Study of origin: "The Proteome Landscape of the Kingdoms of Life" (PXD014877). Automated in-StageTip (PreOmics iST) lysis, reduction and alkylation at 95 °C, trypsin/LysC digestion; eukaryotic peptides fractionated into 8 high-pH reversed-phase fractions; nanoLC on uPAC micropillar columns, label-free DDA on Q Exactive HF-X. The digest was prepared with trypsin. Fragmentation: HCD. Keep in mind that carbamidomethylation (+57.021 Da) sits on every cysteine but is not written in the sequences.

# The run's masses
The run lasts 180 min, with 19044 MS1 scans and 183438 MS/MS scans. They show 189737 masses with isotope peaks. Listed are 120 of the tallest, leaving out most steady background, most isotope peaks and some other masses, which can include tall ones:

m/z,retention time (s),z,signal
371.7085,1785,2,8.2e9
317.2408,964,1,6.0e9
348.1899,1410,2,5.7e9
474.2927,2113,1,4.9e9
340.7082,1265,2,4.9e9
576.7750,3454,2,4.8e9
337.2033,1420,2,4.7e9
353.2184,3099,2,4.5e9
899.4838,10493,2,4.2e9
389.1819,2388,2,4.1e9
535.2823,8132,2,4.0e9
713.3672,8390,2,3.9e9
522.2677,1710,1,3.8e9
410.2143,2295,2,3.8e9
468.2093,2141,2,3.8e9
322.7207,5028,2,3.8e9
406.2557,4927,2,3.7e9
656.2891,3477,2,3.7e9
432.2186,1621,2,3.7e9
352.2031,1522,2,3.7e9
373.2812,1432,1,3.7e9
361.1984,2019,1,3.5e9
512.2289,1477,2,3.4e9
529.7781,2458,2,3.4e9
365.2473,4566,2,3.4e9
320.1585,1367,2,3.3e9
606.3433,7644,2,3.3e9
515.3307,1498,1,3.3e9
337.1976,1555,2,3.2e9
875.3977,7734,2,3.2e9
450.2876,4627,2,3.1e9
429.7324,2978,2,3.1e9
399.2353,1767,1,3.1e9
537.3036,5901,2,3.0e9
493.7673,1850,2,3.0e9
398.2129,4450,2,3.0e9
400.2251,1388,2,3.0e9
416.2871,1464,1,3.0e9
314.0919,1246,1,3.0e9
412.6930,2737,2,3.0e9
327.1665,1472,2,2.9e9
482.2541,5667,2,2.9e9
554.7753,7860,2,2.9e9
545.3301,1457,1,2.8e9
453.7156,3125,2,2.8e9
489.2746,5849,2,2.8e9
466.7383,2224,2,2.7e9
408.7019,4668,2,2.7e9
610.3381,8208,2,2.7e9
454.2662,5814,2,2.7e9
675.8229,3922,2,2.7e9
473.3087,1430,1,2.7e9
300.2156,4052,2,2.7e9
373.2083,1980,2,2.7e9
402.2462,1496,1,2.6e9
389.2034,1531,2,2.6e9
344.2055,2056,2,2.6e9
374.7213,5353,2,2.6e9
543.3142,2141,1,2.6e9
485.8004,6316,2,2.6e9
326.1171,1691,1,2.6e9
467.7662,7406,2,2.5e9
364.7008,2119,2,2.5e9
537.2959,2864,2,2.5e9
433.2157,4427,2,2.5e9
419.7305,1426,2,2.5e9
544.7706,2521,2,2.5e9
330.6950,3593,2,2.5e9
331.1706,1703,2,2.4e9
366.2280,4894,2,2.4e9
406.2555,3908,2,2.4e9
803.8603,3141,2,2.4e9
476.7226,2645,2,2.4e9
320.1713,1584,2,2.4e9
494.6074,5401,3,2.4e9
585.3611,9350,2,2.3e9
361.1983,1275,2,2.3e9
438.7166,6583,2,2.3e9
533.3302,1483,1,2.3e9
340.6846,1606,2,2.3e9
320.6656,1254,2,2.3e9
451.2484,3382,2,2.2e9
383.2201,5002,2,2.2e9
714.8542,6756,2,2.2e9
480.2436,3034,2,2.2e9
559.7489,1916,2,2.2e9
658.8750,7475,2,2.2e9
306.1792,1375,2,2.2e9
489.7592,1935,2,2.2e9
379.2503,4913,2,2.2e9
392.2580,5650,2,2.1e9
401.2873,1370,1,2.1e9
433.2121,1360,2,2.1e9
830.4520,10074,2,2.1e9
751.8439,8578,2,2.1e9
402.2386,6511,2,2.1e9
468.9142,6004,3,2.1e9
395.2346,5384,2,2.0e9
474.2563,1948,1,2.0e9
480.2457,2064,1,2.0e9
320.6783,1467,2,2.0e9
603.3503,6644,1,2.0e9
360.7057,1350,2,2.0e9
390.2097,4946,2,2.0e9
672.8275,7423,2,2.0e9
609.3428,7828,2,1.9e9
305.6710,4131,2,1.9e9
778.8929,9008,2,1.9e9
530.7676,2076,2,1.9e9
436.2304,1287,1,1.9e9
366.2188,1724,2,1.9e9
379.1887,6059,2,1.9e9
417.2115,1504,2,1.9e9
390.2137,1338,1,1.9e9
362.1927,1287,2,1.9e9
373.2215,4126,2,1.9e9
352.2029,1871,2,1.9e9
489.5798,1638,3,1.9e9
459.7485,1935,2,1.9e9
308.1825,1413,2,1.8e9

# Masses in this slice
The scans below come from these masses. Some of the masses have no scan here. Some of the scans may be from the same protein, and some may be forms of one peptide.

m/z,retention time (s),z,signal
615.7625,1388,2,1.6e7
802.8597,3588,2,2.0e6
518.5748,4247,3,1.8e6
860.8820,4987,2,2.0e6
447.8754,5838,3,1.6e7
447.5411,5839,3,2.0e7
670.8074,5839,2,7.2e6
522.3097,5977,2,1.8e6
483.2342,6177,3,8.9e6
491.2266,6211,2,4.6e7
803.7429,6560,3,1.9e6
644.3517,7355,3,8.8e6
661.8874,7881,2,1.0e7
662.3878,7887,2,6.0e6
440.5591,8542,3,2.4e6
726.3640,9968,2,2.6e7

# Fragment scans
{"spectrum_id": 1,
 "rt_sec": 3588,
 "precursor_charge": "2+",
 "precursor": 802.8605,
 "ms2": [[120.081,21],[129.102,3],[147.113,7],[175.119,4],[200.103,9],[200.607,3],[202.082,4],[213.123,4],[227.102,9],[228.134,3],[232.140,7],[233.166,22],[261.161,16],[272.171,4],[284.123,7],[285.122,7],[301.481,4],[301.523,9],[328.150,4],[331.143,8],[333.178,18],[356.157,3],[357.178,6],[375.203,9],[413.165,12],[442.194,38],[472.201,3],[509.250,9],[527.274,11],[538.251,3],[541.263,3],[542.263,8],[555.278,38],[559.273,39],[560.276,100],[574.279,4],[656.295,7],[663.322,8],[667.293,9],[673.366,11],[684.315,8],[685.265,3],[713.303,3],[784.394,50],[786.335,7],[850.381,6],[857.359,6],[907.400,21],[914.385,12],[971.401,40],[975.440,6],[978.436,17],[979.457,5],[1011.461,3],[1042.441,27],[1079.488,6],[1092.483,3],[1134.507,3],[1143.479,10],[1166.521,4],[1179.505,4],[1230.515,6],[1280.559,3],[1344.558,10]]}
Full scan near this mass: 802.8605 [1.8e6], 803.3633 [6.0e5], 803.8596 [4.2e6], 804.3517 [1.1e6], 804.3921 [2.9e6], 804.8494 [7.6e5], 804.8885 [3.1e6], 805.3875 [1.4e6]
Peptide: FLNSTAGGGSGM[+15.9949]GGYGR [very high]
From: RRM domain-containing protein (RCJMB04_21b18, Q5F3D2)
Peaks accounted for:
- 120.081: immonium F
- 175.119: y1
- 202.082: internal-GGS
- 232.140: y2
- 233.166: a2
- 261.161: b2
- 375.203: b3
- 509.250: y5
- 713.303: y7
- 850.381: y10-CH4SO
- 857.359: y9
- 907.400: y11-CH4SO
- 914.385: y10
- 971.401: y11
- 978.436: y12-CH4SO
- 1042.441: y12
- 1079.488: y13-CH4SO
- 1143.479: y13
- 1166.521: y14-CH4SO
- 1230.515: y14
- 1280.559: y15-CH4SO
- 1344.558: y15

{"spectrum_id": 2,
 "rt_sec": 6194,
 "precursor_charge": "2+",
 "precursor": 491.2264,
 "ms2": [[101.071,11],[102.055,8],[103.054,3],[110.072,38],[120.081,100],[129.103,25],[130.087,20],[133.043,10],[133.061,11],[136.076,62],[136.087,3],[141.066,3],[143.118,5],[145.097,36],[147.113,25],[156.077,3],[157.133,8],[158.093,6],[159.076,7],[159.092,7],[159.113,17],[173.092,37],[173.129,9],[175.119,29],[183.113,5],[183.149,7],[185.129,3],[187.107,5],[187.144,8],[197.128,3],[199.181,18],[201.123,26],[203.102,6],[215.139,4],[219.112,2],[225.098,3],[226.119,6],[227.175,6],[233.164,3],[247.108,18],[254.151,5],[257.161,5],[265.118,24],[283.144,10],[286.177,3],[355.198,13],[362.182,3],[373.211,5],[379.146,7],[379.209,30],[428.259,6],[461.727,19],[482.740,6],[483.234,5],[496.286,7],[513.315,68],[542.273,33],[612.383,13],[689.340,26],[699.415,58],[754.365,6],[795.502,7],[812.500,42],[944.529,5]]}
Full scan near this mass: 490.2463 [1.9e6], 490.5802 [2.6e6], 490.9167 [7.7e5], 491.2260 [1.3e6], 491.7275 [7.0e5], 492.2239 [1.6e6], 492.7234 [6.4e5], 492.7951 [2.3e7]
Peptide: EYFYGFR [moderate]
From: Polyribonucleotide 5'-hydroxyl-kinase Clp1 (CLP1, Q5ZJL4), if the peptide is right
Peaks accounted for:
- 102.055: a1
- 120.081: immonium F
- 136.076: immonium Y
- 158.093: y1-NH3
- 175.119: y1
- 265.118: a2
- 362.182: y3-NH3
- 379.209: y3
- 542.273: y4
- 689.340: y5

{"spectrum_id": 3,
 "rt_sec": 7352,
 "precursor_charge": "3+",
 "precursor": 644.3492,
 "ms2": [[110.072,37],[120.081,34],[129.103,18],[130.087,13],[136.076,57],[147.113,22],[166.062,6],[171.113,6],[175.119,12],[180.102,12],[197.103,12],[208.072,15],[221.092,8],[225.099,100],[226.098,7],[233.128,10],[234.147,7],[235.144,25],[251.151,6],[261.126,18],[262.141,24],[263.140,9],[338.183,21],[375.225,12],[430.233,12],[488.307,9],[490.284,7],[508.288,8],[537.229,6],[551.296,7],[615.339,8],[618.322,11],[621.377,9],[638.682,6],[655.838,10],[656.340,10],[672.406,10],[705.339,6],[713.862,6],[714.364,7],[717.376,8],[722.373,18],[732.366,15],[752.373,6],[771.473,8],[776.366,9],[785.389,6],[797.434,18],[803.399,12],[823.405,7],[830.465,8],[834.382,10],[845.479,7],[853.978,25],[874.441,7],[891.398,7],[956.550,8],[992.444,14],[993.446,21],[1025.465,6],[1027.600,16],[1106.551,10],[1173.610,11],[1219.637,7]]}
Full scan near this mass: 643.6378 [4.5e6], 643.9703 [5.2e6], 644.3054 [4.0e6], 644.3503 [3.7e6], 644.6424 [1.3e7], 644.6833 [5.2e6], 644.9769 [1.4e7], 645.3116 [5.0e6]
Peptide: SHIGLLHSQQLNDILDK [very high]
From: MAP kinase-activating death domain protein (MADD, A0A8V0ZWN7)
Peaks accounted for:
- 110.072: immonium H
- 129.103: y1-H2O
- 130.087: y1-NH3
- 147.113: y1
- 171.113: internal-IG
- 197.103: a2
- 225.099: b2
- 251.151: internal-HI
- 262.141: y2
- 338.183: b3
- 375.225: y3
- 488.307: y4
- 490.284: b5-H2O
- 508.288: b5
- 551.296: b10++
- 615.339: y16+++
- 621.377: b6
- 638.682: prec-NH3+++
- 655.838: y11++
- 656.340: b12-NH3++
- 713.862: b13-NH3++
- 714.364: b13-NH3++ 13C
- 717.376: y6
- 722.373: b13++
- 797.434: y14++
- 830.465: y7
- 853.978: y15++
- 1173.610: y10

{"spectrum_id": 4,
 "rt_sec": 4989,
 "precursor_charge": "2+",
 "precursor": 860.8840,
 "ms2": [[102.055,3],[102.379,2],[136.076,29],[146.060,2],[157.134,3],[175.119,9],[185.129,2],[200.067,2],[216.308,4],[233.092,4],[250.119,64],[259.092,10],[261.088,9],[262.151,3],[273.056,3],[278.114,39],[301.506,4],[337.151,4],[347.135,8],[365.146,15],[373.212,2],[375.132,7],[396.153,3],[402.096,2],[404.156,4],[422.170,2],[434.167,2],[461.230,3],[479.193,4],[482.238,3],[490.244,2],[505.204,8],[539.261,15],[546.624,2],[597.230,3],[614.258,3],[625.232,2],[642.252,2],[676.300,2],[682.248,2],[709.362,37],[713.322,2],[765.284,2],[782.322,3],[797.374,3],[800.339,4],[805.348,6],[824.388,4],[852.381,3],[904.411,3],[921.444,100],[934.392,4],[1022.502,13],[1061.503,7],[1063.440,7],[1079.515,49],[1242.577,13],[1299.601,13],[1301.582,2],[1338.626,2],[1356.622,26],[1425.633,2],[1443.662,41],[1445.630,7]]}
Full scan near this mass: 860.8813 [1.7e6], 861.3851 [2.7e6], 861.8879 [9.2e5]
Peptide: NYSGGYGTPDGLGGYSR [very high]
From: RRM domain-containing protein (RCJMB04_21b18, Q5F3D2)
Peaks accounted for:
- 136.076: immonium Y
- 175.119: y1
- 250.119: a2
- 261.088: b2-NH3
- 262.151: y2
- 278.114: b2
- 337.151: a3
- 347.135: b3-H2O
- 365.146: b3
- 404.156: b4-H2O
- 422.170: b4
- 461.230: y9++
- 479.193: b5
- 482.238: y4
- 539.261: y5
- 614.258: a6
- 625.232: b6-NH3
- 642.252: b6
- 682.248: b7-NH3
- 709.362: y7
- 713.322: y15-H2O++
- 782.322: b8-H2O
- 824.388: y8
- 852.381: prec-NH3++
- 904.411: y9-NH3
- 921.444: y9
- 1022.502: y10
- 1061.503: y11-H2O
- 1079.515: y11
- 1242.577: y12
- 1299.601: y13
- 1338.626: y14-H2O
- 1356.622: y14
- 1425.633: y15-H2O
- 1443.662: y15

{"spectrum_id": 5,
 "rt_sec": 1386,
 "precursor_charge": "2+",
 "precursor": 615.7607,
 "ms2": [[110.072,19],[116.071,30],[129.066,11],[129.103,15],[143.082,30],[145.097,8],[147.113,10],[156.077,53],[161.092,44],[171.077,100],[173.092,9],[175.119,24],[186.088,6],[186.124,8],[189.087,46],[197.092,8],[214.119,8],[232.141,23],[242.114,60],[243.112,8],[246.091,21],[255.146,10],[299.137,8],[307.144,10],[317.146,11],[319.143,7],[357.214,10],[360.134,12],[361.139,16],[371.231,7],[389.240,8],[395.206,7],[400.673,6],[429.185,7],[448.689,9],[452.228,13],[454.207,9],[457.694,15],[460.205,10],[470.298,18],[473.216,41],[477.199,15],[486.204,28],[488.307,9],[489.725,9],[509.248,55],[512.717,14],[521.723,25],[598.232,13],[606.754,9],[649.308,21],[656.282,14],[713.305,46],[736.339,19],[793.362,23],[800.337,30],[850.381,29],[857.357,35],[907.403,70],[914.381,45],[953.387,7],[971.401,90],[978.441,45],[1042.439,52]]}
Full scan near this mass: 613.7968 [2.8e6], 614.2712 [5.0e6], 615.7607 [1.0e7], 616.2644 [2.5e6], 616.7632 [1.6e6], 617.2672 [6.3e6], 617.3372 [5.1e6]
Against scan 1, this peptide measures about 374.20 Da lighter. Recurring here: that scan's y1, y2, y5, y7, y9, y10, y11 and y12.
Peptide: STAGGGSGM[+15.9949]GGYGR [very high]
From: RRM domain-containing protein (RCJMB04_21b18, Q5F3D2)
Peaks accounted for:
- 129.066: internal-AG
- 145.097: internal-TA-CO
- 161.092: a2
- 171.077: b2-H2O
- 173.092: internal-TA
- 175.119: y1
- 186.088: internal-AGG
- 189.087: b2
- 232.141: y2
- 242.114: b3-H2O
- 299.137: b4-H2O
- 317.146: b4
- 395.206: y3
- 400.673: y8++
- 429.185: y9++
- 448.689: y10-H2O++
- 452.228: y4
- 454.207: y11-CH4SO++
- 457.694: y10++
- 477.199: y11-H2O++
- 486.204: y11++
- 489.725: y12-CH4SO++
- 509.248: y5
- 512.717: y12-H2O++
- 521.723: y12++
- 606.754: prec-H2O++
- 649.308: y7-CH4SO
- 656.282: y6
- 713.305: y7
- 736.339: y8-CH4SO
- 793.362: y9-CH4SO
- 800.337: y8
- 850.381: y10-CH4SO
- 857.357: y9
- 907.403: y11-CH4SO
- 914.381: y10
- 953.387: y11-H2O
- 971.401: y11
- 978.441: y12-CH4SO
- 1042.439: y12

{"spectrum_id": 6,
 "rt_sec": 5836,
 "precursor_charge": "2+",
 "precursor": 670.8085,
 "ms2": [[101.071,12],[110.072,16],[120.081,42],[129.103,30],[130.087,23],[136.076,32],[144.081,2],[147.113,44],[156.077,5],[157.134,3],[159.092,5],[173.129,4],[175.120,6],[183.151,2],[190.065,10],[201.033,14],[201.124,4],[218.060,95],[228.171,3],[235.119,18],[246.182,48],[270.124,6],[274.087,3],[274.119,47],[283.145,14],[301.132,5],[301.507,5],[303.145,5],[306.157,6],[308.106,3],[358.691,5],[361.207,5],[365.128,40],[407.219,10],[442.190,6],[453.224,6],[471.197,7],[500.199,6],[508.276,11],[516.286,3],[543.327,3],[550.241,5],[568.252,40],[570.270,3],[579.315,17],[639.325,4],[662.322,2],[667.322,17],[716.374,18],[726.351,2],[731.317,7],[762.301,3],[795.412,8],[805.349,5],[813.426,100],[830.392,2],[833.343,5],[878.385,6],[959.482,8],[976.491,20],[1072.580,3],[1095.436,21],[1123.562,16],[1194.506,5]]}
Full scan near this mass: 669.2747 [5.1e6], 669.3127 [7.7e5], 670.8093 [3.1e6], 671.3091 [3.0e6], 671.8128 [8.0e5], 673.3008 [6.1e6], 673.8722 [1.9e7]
Peptide: GCFYPHAFDVK [very high]
From: Polyribonucleotide 5'-hydroxyl-kinase Clp1 (CLP1, Q5ZJL4)
Peaks accounted for:
- 110.072: immonium H
- 120.081: immonium F
- 129.103: y1-H2O
- 130.087: y1-NH3
- 136.076: immonium Y
- 147.113: y1
- 190.065: a2
- 218.060: b2
- 228.171: y2-H2O
- 235.119: internal-PH
- 246.182: y2
- 306.157: internal-PHA
- 308.106: internal-CF
- 358.691: y6++
- 361.207: y3
- 365.128: b3
- 407.219: y7++
- 453.224: internal-PHAF
- 471.197: internal-HAFD
- 508.276: y4
- 568.252: internal-PHAFD
- 579.315: y5
- 667.322: internal-PHAFDV
- 716.374: y6
- 762.301: b6
- 795.412: y7-H2O
- 805.349: a7
- 813.426: y7
- 833.343: b7
- 976.491: y8
- 1095.436: b9
- 1123.562: y9
- 1194.506: b10

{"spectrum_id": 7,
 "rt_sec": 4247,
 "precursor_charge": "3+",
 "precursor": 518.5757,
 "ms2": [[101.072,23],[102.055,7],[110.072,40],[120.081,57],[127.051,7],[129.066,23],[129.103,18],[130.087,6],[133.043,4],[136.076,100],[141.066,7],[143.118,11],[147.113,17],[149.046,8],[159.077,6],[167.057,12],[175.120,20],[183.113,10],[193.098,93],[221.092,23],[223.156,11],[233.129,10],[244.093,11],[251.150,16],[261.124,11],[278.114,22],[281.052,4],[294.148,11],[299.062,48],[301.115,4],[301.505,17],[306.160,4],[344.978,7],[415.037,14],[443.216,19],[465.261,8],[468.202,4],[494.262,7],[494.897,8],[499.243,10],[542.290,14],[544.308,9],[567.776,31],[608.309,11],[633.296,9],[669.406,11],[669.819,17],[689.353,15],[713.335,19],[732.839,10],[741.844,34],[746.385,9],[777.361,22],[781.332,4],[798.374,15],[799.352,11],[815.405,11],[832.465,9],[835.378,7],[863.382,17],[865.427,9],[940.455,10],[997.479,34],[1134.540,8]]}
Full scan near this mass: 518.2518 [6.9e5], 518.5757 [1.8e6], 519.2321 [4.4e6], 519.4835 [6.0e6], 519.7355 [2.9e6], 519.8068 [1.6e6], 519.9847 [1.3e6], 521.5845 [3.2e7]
Peptide: AGSGFHGGGHFVHMR [very high]
From: RRM domain-containing protein (RCJMB04_21b18, Q5F3D2)
Peaks accounted for:
- 101.072: a2
- 110.072: immonium H
- 120.081: immonium F
- 129.066: b2
- 175.120: y1
- 306.160: y2
- 443.216: y3
- 494.897: y14+++
- 499.243: y9++
- 542.290: y4
- 567.776: y10++
- 669.819: y12++
- 689.353: y5
- 713.335: y13++
- 732.839: y14-H2O++
- 741.844: y14++
- 777.361: prec++
- 940.455: y8
- 997.479: y9
- 1134.540: y10

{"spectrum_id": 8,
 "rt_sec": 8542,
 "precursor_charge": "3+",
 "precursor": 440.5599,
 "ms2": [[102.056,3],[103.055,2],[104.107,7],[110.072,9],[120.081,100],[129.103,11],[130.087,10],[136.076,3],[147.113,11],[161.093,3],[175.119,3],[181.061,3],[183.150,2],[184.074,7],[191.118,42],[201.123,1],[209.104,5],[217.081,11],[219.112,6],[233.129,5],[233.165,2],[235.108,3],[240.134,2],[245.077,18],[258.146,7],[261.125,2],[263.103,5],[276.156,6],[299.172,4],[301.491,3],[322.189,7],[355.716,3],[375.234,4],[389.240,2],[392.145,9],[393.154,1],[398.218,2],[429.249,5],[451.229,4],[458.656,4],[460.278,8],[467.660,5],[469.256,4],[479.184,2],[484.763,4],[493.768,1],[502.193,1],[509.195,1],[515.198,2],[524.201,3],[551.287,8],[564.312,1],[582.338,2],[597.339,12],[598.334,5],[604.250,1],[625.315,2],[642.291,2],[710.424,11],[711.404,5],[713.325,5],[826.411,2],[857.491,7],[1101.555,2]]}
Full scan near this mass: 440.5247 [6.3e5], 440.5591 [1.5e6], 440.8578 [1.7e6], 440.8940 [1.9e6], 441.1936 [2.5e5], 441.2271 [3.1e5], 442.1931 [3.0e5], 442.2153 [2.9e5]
Peptide: AFDEFLHAIEK [very high]
From: Protein strawberry notch homolog 2 (SBNO2, A0A1D5PRM4)
Peaks accounted for:
- 102.056: immonium E
- 110.072: immonium H
- 120.081: immonium F
- 129.103: y1-H2O
- 130.087: y1-NH3
- 147.113: y1
- 191.118: a2
- 209.104: internal-HA
- 217.081: internal-DE-CO
- 219.112: b2
- 235.108: internal-FD-CO
- 245.077: internal-DE
- 258.146: y2-H2O
- 263.103: internal-FD
- 276.156: y2
- 299.172: y5++
- 322.189: internal-LHA
- 355.716: y6++
- 389.240: y3
- 392.145: internal-FDE
- 398.218: internal-FLH
- 429.249: y7++
- 451.229: internal-HAIE
- 460.278: y4
- 469.256: internal-FLHA
- 484.763: y8-H2O++
- 493.768: y8++
- 551.287: y9++
- 597.339: y5
- 710.424: y6
- 857.491: y7
- 1101.555: y9

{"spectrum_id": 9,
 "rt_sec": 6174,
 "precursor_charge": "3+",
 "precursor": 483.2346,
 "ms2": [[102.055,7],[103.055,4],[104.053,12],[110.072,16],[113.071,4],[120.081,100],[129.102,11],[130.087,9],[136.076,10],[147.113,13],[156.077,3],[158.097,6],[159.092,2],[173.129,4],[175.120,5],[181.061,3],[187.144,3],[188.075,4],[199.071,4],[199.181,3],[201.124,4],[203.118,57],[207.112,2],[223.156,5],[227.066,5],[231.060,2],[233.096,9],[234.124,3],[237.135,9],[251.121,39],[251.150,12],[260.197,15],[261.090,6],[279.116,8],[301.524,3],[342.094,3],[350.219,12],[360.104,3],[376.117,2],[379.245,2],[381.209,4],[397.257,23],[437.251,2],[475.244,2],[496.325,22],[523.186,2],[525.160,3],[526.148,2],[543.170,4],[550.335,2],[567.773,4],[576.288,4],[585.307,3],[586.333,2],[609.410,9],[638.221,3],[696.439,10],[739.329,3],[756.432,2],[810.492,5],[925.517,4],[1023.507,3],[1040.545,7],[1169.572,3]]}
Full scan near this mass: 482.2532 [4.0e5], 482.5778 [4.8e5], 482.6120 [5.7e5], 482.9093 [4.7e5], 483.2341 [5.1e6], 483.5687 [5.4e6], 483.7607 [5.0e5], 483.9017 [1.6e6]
Peptide: FMEDDNSLVHLK [very high]
From: Serum paraoxonase/arylesterase 2 (PON2, Q90952)
Peaks accounted for:
- 102.055: immonium E
- 104.053: immonium M
- 110.072: immonium H
- 120.081: immonium F
- 129.102: y1-H2O
- 130.087: y1-NH3
- 147.113: y1
- 173.129: internal-SL-CO
- 201.124: internal-SL
- 223.156: internal-HL-CO
- 231.060: internal-DD
- 233.096: internal-ME-CO
- 237.135: internal-VH
- 251.121: a2
- 251.150: internal-HL
- 260.197: y2
- 261.090: internal-ME
- 279.116: b2
- 342.094: internal-EDD-H2O
- 350.219: internal-LVH
- 360.104: internal-EDD
- 376.117: internal-MED
- 379.245: y3-H2O
- 397.257: y3
- 437.251: internal-SLVH
- 496.325: y4
- 523.186: b4
- 576.288: y10-H2O++
- 609.410: y5
- 638.221: b5
- 696.439: y6
- 810.492: y7
- 925.517: y8
- 1023.507: y9-NH3
- 1040.545: y9
- 1169.572: y10

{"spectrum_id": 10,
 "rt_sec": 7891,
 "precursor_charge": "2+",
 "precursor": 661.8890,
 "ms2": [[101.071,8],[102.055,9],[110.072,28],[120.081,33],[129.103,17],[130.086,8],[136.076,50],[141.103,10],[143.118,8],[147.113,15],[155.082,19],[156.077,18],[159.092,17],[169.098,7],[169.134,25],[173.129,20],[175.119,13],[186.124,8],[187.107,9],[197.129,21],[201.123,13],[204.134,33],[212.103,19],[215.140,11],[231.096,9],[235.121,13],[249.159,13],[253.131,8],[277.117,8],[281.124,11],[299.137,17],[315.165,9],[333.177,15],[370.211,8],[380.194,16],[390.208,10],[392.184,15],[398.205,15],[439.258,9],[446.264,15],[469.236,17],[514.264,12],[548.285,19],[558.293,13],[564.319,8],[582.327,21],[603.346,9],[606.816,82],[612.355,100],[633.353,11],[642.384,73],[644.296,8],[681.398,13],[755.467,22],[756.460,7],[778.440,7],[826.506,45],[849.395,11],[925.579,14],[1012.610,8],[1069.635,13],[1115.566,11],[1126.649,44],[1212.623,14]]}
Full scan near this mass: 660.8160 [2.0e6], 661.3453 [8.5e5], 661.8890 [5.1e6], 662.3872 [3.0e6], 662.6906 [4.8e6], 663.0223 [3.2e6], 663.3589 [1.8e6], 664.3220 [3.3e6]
Peptide: VPGGSVALPVLEGK [very high]
From: tRNA wybutosine-synthesizing protein 2 homolog (TRMT12, A0A8V0Z4D0)
Peaks accounted for:
- 102.055: immonium E
- 129.103: y1-H2O
- 130.086: y1-NH3
- 147.113: y1
- 155.082: internal-PG
- 169.134: a2
- 186.124: y2-H2O
- 187.107: y2-NH3
- 197.129: b2
- 204.134: y2
- 212.103: internal-PGG
- 299.137: internal-PGGS
- 315.165: y3-H2O
- 333.177: y3
- 370.211: a5
- 380.194: b5-H2O
- 398.205: b5
- 439.258: internal-PVLE
- 446.264: y4
- 603.346: y13-H2O++
- 612.355: y13++
- 642.384: y6
- 681.398: b8
- 755.467: y7
- 778.440: b9
- 826.506: y8
- 925.579: y9
- 1012.610: y10
- 1069.635: y11
- 1126.649: y12

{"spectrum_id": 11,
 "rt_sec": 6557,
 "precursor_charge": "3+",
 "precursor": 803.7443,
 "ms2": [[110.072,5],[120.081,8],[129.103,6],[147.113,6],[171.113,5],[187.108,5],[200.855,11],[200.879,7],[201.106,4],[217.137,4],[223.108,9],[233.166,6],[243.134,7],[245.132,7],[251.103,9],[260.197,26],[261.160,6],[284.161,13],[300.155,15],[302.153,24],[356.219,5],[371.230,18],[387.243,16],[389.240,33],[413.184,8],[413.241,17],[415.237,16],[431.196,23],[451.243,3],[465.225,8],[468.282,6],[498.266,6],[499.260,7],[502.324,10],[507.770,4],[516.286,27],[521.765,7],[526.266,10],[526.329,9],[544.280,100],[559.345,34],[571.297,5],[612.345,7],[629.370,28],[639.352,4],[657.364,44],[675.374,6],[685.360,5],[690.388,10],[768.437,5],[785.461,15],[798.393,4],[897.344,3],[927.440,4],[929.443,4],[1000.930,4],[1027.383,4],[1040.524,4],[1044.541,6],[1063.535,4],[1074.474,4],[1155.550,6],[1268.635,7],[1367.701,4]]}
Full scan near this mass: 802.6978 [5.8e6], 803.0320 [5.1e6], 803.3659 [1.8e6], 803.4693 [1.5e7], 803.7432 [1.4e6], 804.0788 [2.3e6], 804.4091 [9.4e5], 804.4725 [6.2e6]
Peptide: SYAPHVHHIVLDLECRPTPPA [high]
From: tRNA wybutosine-synthesizing protein 2 homolog (TRMT12, A0A8V0Z4D0)
Peaks accounted for:
- 110.072: immonium H
- 187.108: y2
- 223.108: a2
- 251.103: b2
- 284.161: y3
- 465.225: b8++
- 521.765: b9++
- 571.297: b10++
- 685.360: b12++
- 798.393: y7
- 927.440: y8
- 929.443: b8
- 1040.524: y9
- 1044.541: y18++
- 1063.535: b18++
- 1155.550: y10
- 1268.635: y11
- 1367.701: y12

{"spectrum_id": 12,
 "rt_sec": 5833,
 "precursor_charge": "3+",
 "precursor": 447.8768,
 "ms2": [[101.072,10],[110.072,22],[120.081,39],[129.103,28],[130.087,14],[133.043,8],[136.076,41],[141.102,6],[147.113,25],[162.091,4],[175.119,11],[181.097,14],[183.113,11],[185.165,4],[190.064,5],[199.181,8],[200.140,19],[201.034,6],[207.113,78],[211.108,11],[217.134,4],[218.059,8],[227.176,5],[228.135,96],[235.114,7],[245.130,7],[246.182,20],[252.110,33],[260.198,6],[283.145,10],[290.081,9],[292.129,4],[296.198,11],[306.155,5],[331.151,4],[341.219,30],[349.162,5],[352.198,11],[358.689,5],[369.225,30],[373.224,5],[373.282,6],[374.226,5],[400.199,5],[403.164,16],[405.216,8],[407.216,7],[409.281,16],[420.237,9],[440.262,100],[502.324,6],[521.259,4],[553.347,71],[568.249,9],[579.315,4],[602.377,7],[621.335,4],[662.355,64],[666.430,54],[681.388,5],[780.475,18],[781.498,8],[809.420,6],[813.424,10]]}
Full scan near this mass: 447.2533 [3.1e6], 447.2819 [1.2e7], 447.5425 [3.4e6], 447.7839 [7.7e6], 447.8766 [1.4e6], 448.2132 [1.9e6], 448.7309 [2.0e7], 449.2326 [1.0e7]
Peptide: GCFYPHAFDVK selected as M+1 [high]
From: Polyribonucleotide 5'-hydroxyl-kinase Clp1 (CLP1, Q5ZJL4)
Peaks accounted for:
- 110.072: immonium H
- 120.081: immonium F
- 129.103: y1-H2O
- 130.087: y1-NH3
- 133.043: immonium C(cam)
- 136.076: immonium Y
- 147.113: y1
- 190.064: a2
- 218.059: b2
- 246.182: y2
- 358.689: y6++
- 407.216: y7++
- 579.315: y5
- 813.424: y7

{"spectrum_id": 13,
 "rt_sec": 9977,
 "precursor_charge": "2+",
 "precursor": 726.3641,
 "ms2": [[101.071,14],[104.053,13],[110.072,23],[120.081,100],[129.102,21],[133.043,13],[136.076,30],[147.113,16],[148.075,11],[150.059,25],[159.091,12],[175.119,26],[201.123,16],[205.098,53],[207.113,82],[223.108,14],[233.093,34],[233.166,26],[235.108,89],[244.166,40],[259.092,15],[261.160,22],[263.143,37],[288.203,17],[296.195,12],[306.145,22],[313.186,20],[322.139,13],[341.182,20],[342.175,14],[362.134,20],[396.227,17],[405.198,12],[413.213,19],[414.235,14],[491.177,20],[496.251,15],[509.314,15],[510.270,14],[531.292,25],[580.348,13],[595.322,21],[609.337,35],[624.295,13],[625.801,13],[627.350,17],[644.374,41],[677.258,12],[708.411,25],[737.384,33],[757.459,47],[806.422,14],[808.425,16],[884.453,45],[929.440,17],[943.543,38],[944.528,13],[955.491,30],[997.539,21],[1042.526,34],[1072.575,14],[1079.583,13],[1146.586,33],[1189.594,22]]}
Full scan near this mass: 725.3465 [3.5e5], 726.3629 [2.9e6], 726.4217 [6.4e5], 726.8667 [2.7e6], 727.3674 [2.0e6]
Peptide: SFAPDKPGEIFLM [very high]
From: Serum paraoxonase/arylesterase 2 (PON2, Q90952)
Peaks accounted for:
- 104.053: immonium M
- 120.081: immonium F
- 150.059: y1
- 207.113: a2
- 235.108: b2
- 263.143: y2
- 306.145: b3
- 341.182: internal-PDK
- 806.422: y7
- 929.440: b9
- 1042.526: b10
- 1146.586: y10
- 1189.594: b11

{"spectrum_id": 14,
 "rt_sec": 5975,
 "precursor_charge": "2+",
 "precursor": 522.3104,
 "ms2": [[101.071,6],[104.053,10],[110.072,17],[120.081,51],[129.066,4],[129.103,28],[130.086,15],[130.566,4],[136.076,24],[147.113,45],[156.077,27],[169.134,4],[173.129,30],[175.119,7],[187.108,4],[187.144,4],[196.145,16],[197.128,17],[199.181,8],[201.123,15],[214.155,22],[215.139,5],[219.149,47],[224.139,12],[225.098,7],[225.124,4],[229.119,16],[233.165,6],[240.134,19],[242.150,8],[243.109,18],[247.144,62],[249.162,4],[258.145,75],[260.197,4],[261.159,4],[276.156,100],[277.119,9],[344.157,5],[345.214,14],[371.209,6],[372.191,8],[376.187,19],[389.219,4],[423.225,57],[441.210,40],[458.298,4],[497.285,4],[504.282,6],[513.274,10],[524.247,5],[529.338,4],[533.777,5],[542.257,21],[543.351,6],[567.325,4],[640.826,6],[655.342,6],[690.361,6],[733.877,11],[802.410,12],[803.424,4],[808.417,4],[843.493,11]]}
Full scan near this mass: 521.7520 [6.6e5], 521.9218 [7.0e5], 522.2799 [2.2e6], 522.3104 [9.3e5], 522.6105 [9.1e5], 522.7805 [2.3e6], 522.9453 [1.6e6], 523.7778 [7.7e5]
Peptide: SLSNLALPTK [low]
From: MAP kinase-activating death domain protein (MADD, A0A8V0ZWN7), if the peptide is right
Peaks accounted for:
- 129.103: y1-H2O
- 130.086: y1-NH3
- 147.113: y1
- 173.129: a2
- 201.123: b2
- 345.214: y3
- 458.298: y4
- 529.338: y5
- 843.493: y8

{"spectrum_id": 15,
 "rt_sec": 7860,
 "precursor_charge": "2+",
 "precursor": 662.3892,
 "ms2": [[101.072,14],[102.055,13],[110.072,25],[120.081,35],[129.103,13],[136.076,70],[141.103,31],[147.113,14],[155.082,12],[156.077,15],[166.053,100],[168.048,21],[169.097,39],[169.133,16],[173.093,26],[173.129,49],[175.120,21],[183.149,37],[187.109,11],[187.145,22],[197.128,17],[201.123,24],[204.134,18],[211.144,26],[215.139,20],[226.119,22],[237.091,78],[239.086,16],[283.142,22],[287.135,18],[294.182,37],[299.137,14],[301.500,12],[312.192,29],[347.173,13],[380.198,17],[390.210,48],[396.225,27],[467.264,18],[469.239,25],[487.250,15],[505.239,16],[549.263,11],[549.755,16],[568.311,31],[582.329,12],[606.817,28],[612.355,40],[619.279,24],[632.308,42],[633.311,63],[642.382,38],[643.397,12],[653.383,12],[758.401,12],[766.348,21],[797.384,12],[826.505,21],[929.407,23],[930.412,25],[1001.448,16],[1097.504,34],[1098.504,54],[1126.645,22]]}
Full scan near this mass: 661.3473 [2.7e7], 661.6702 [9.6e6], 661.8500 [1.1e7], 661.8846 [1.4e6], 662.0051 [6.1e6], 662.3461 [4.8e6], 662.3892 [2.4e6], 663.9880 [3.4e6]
Peptide: VPGGSVALPVLEGK selected as M+1 [very high]
From: tRNA wybutosine-synthesizing protein 2 homolog (TRMT12, A0A8V0Z4D0)
Peaks accounted for:
- 102.055: immonium E
- 129.103: y1-H2O
- 147.113: y1
- 169.133: a2
- 187.109: y2-NH3
- 197.128: b2
- 204.134: y2
- 568.311: b7
- 612.355: y13++
- 642.382: y6
- 826.505: y8
- 1126.645: y12

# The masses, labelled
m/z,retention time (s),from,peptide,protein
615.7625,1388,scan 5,STAGGGSGM[+15.9949]GGYGR,RRM domain-containing protein (Q5F3D2)
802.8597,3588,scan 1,FLNSTAGGGSGM[+15.9949]GGYGR,RRM domain-containing protein (Q5F3D2)
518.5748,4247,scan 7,AGSGFHGGGHFVHMR,RRM domain-containing protein (Q5F3D2)
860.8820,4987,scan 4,NYSGGYGTPDGLGGYSR,RRM domain-containing protein (Q5F3D2)
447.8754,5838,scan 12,GCFYPHAFDVK selected as M+1,CLP1
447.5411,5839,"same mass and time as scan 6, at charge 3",GCFYPHAFDVK,CLP1
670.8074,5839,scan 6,GCFYPHAFDVK,CLP1
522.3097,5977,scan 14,SLSNLALPTK (uncertain),"MADD, if the peptide is right"
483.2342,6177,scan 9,FMEDDNSLVHLK,PON2
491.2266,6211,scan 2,EYFYGFR (uncertain),"CLP1, if the peptide is right"
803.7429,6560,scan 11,SYAPHVHHIVLDLECRPTPPA,TRMT12
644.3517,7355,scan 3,SHIGLLHSQQLNDILDK,MADD
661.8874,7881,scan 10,VPGGSVALPVLEGK,TRMT12
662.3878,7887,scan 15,VPGGSVALPVLEGK selected as M+1,TRMT12
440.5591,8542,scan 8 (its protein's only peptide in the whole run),AFDEFLHAIEK,SBNO2 (rests on one peptide)
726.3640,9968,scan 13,SFAPDKPGEIFLM,PON2

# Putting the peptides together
- Scans 1, 4, 5 and 7: 4 peptides of RRM domain-containing protein (RCJMB04_21b18, Q5F3D2). These scans cover residues 189-203, 269-285 and 303-319 of its 342 residues.
- Scans 9 and 13: 2 peptides of Serum paraoxonase/arylesterase 2 (PON2, Q90952). These scans cover residues 76-88 and 145-156 of its 354 residues.
- Scans 10, 11 and 15: 2 peptides of tRNA wybutosine-synthesizing protein 2 homolog (TRMT12, A0A8V0Z4D0). These scans cover residues 40-53 and 409-429 of its 429 residues.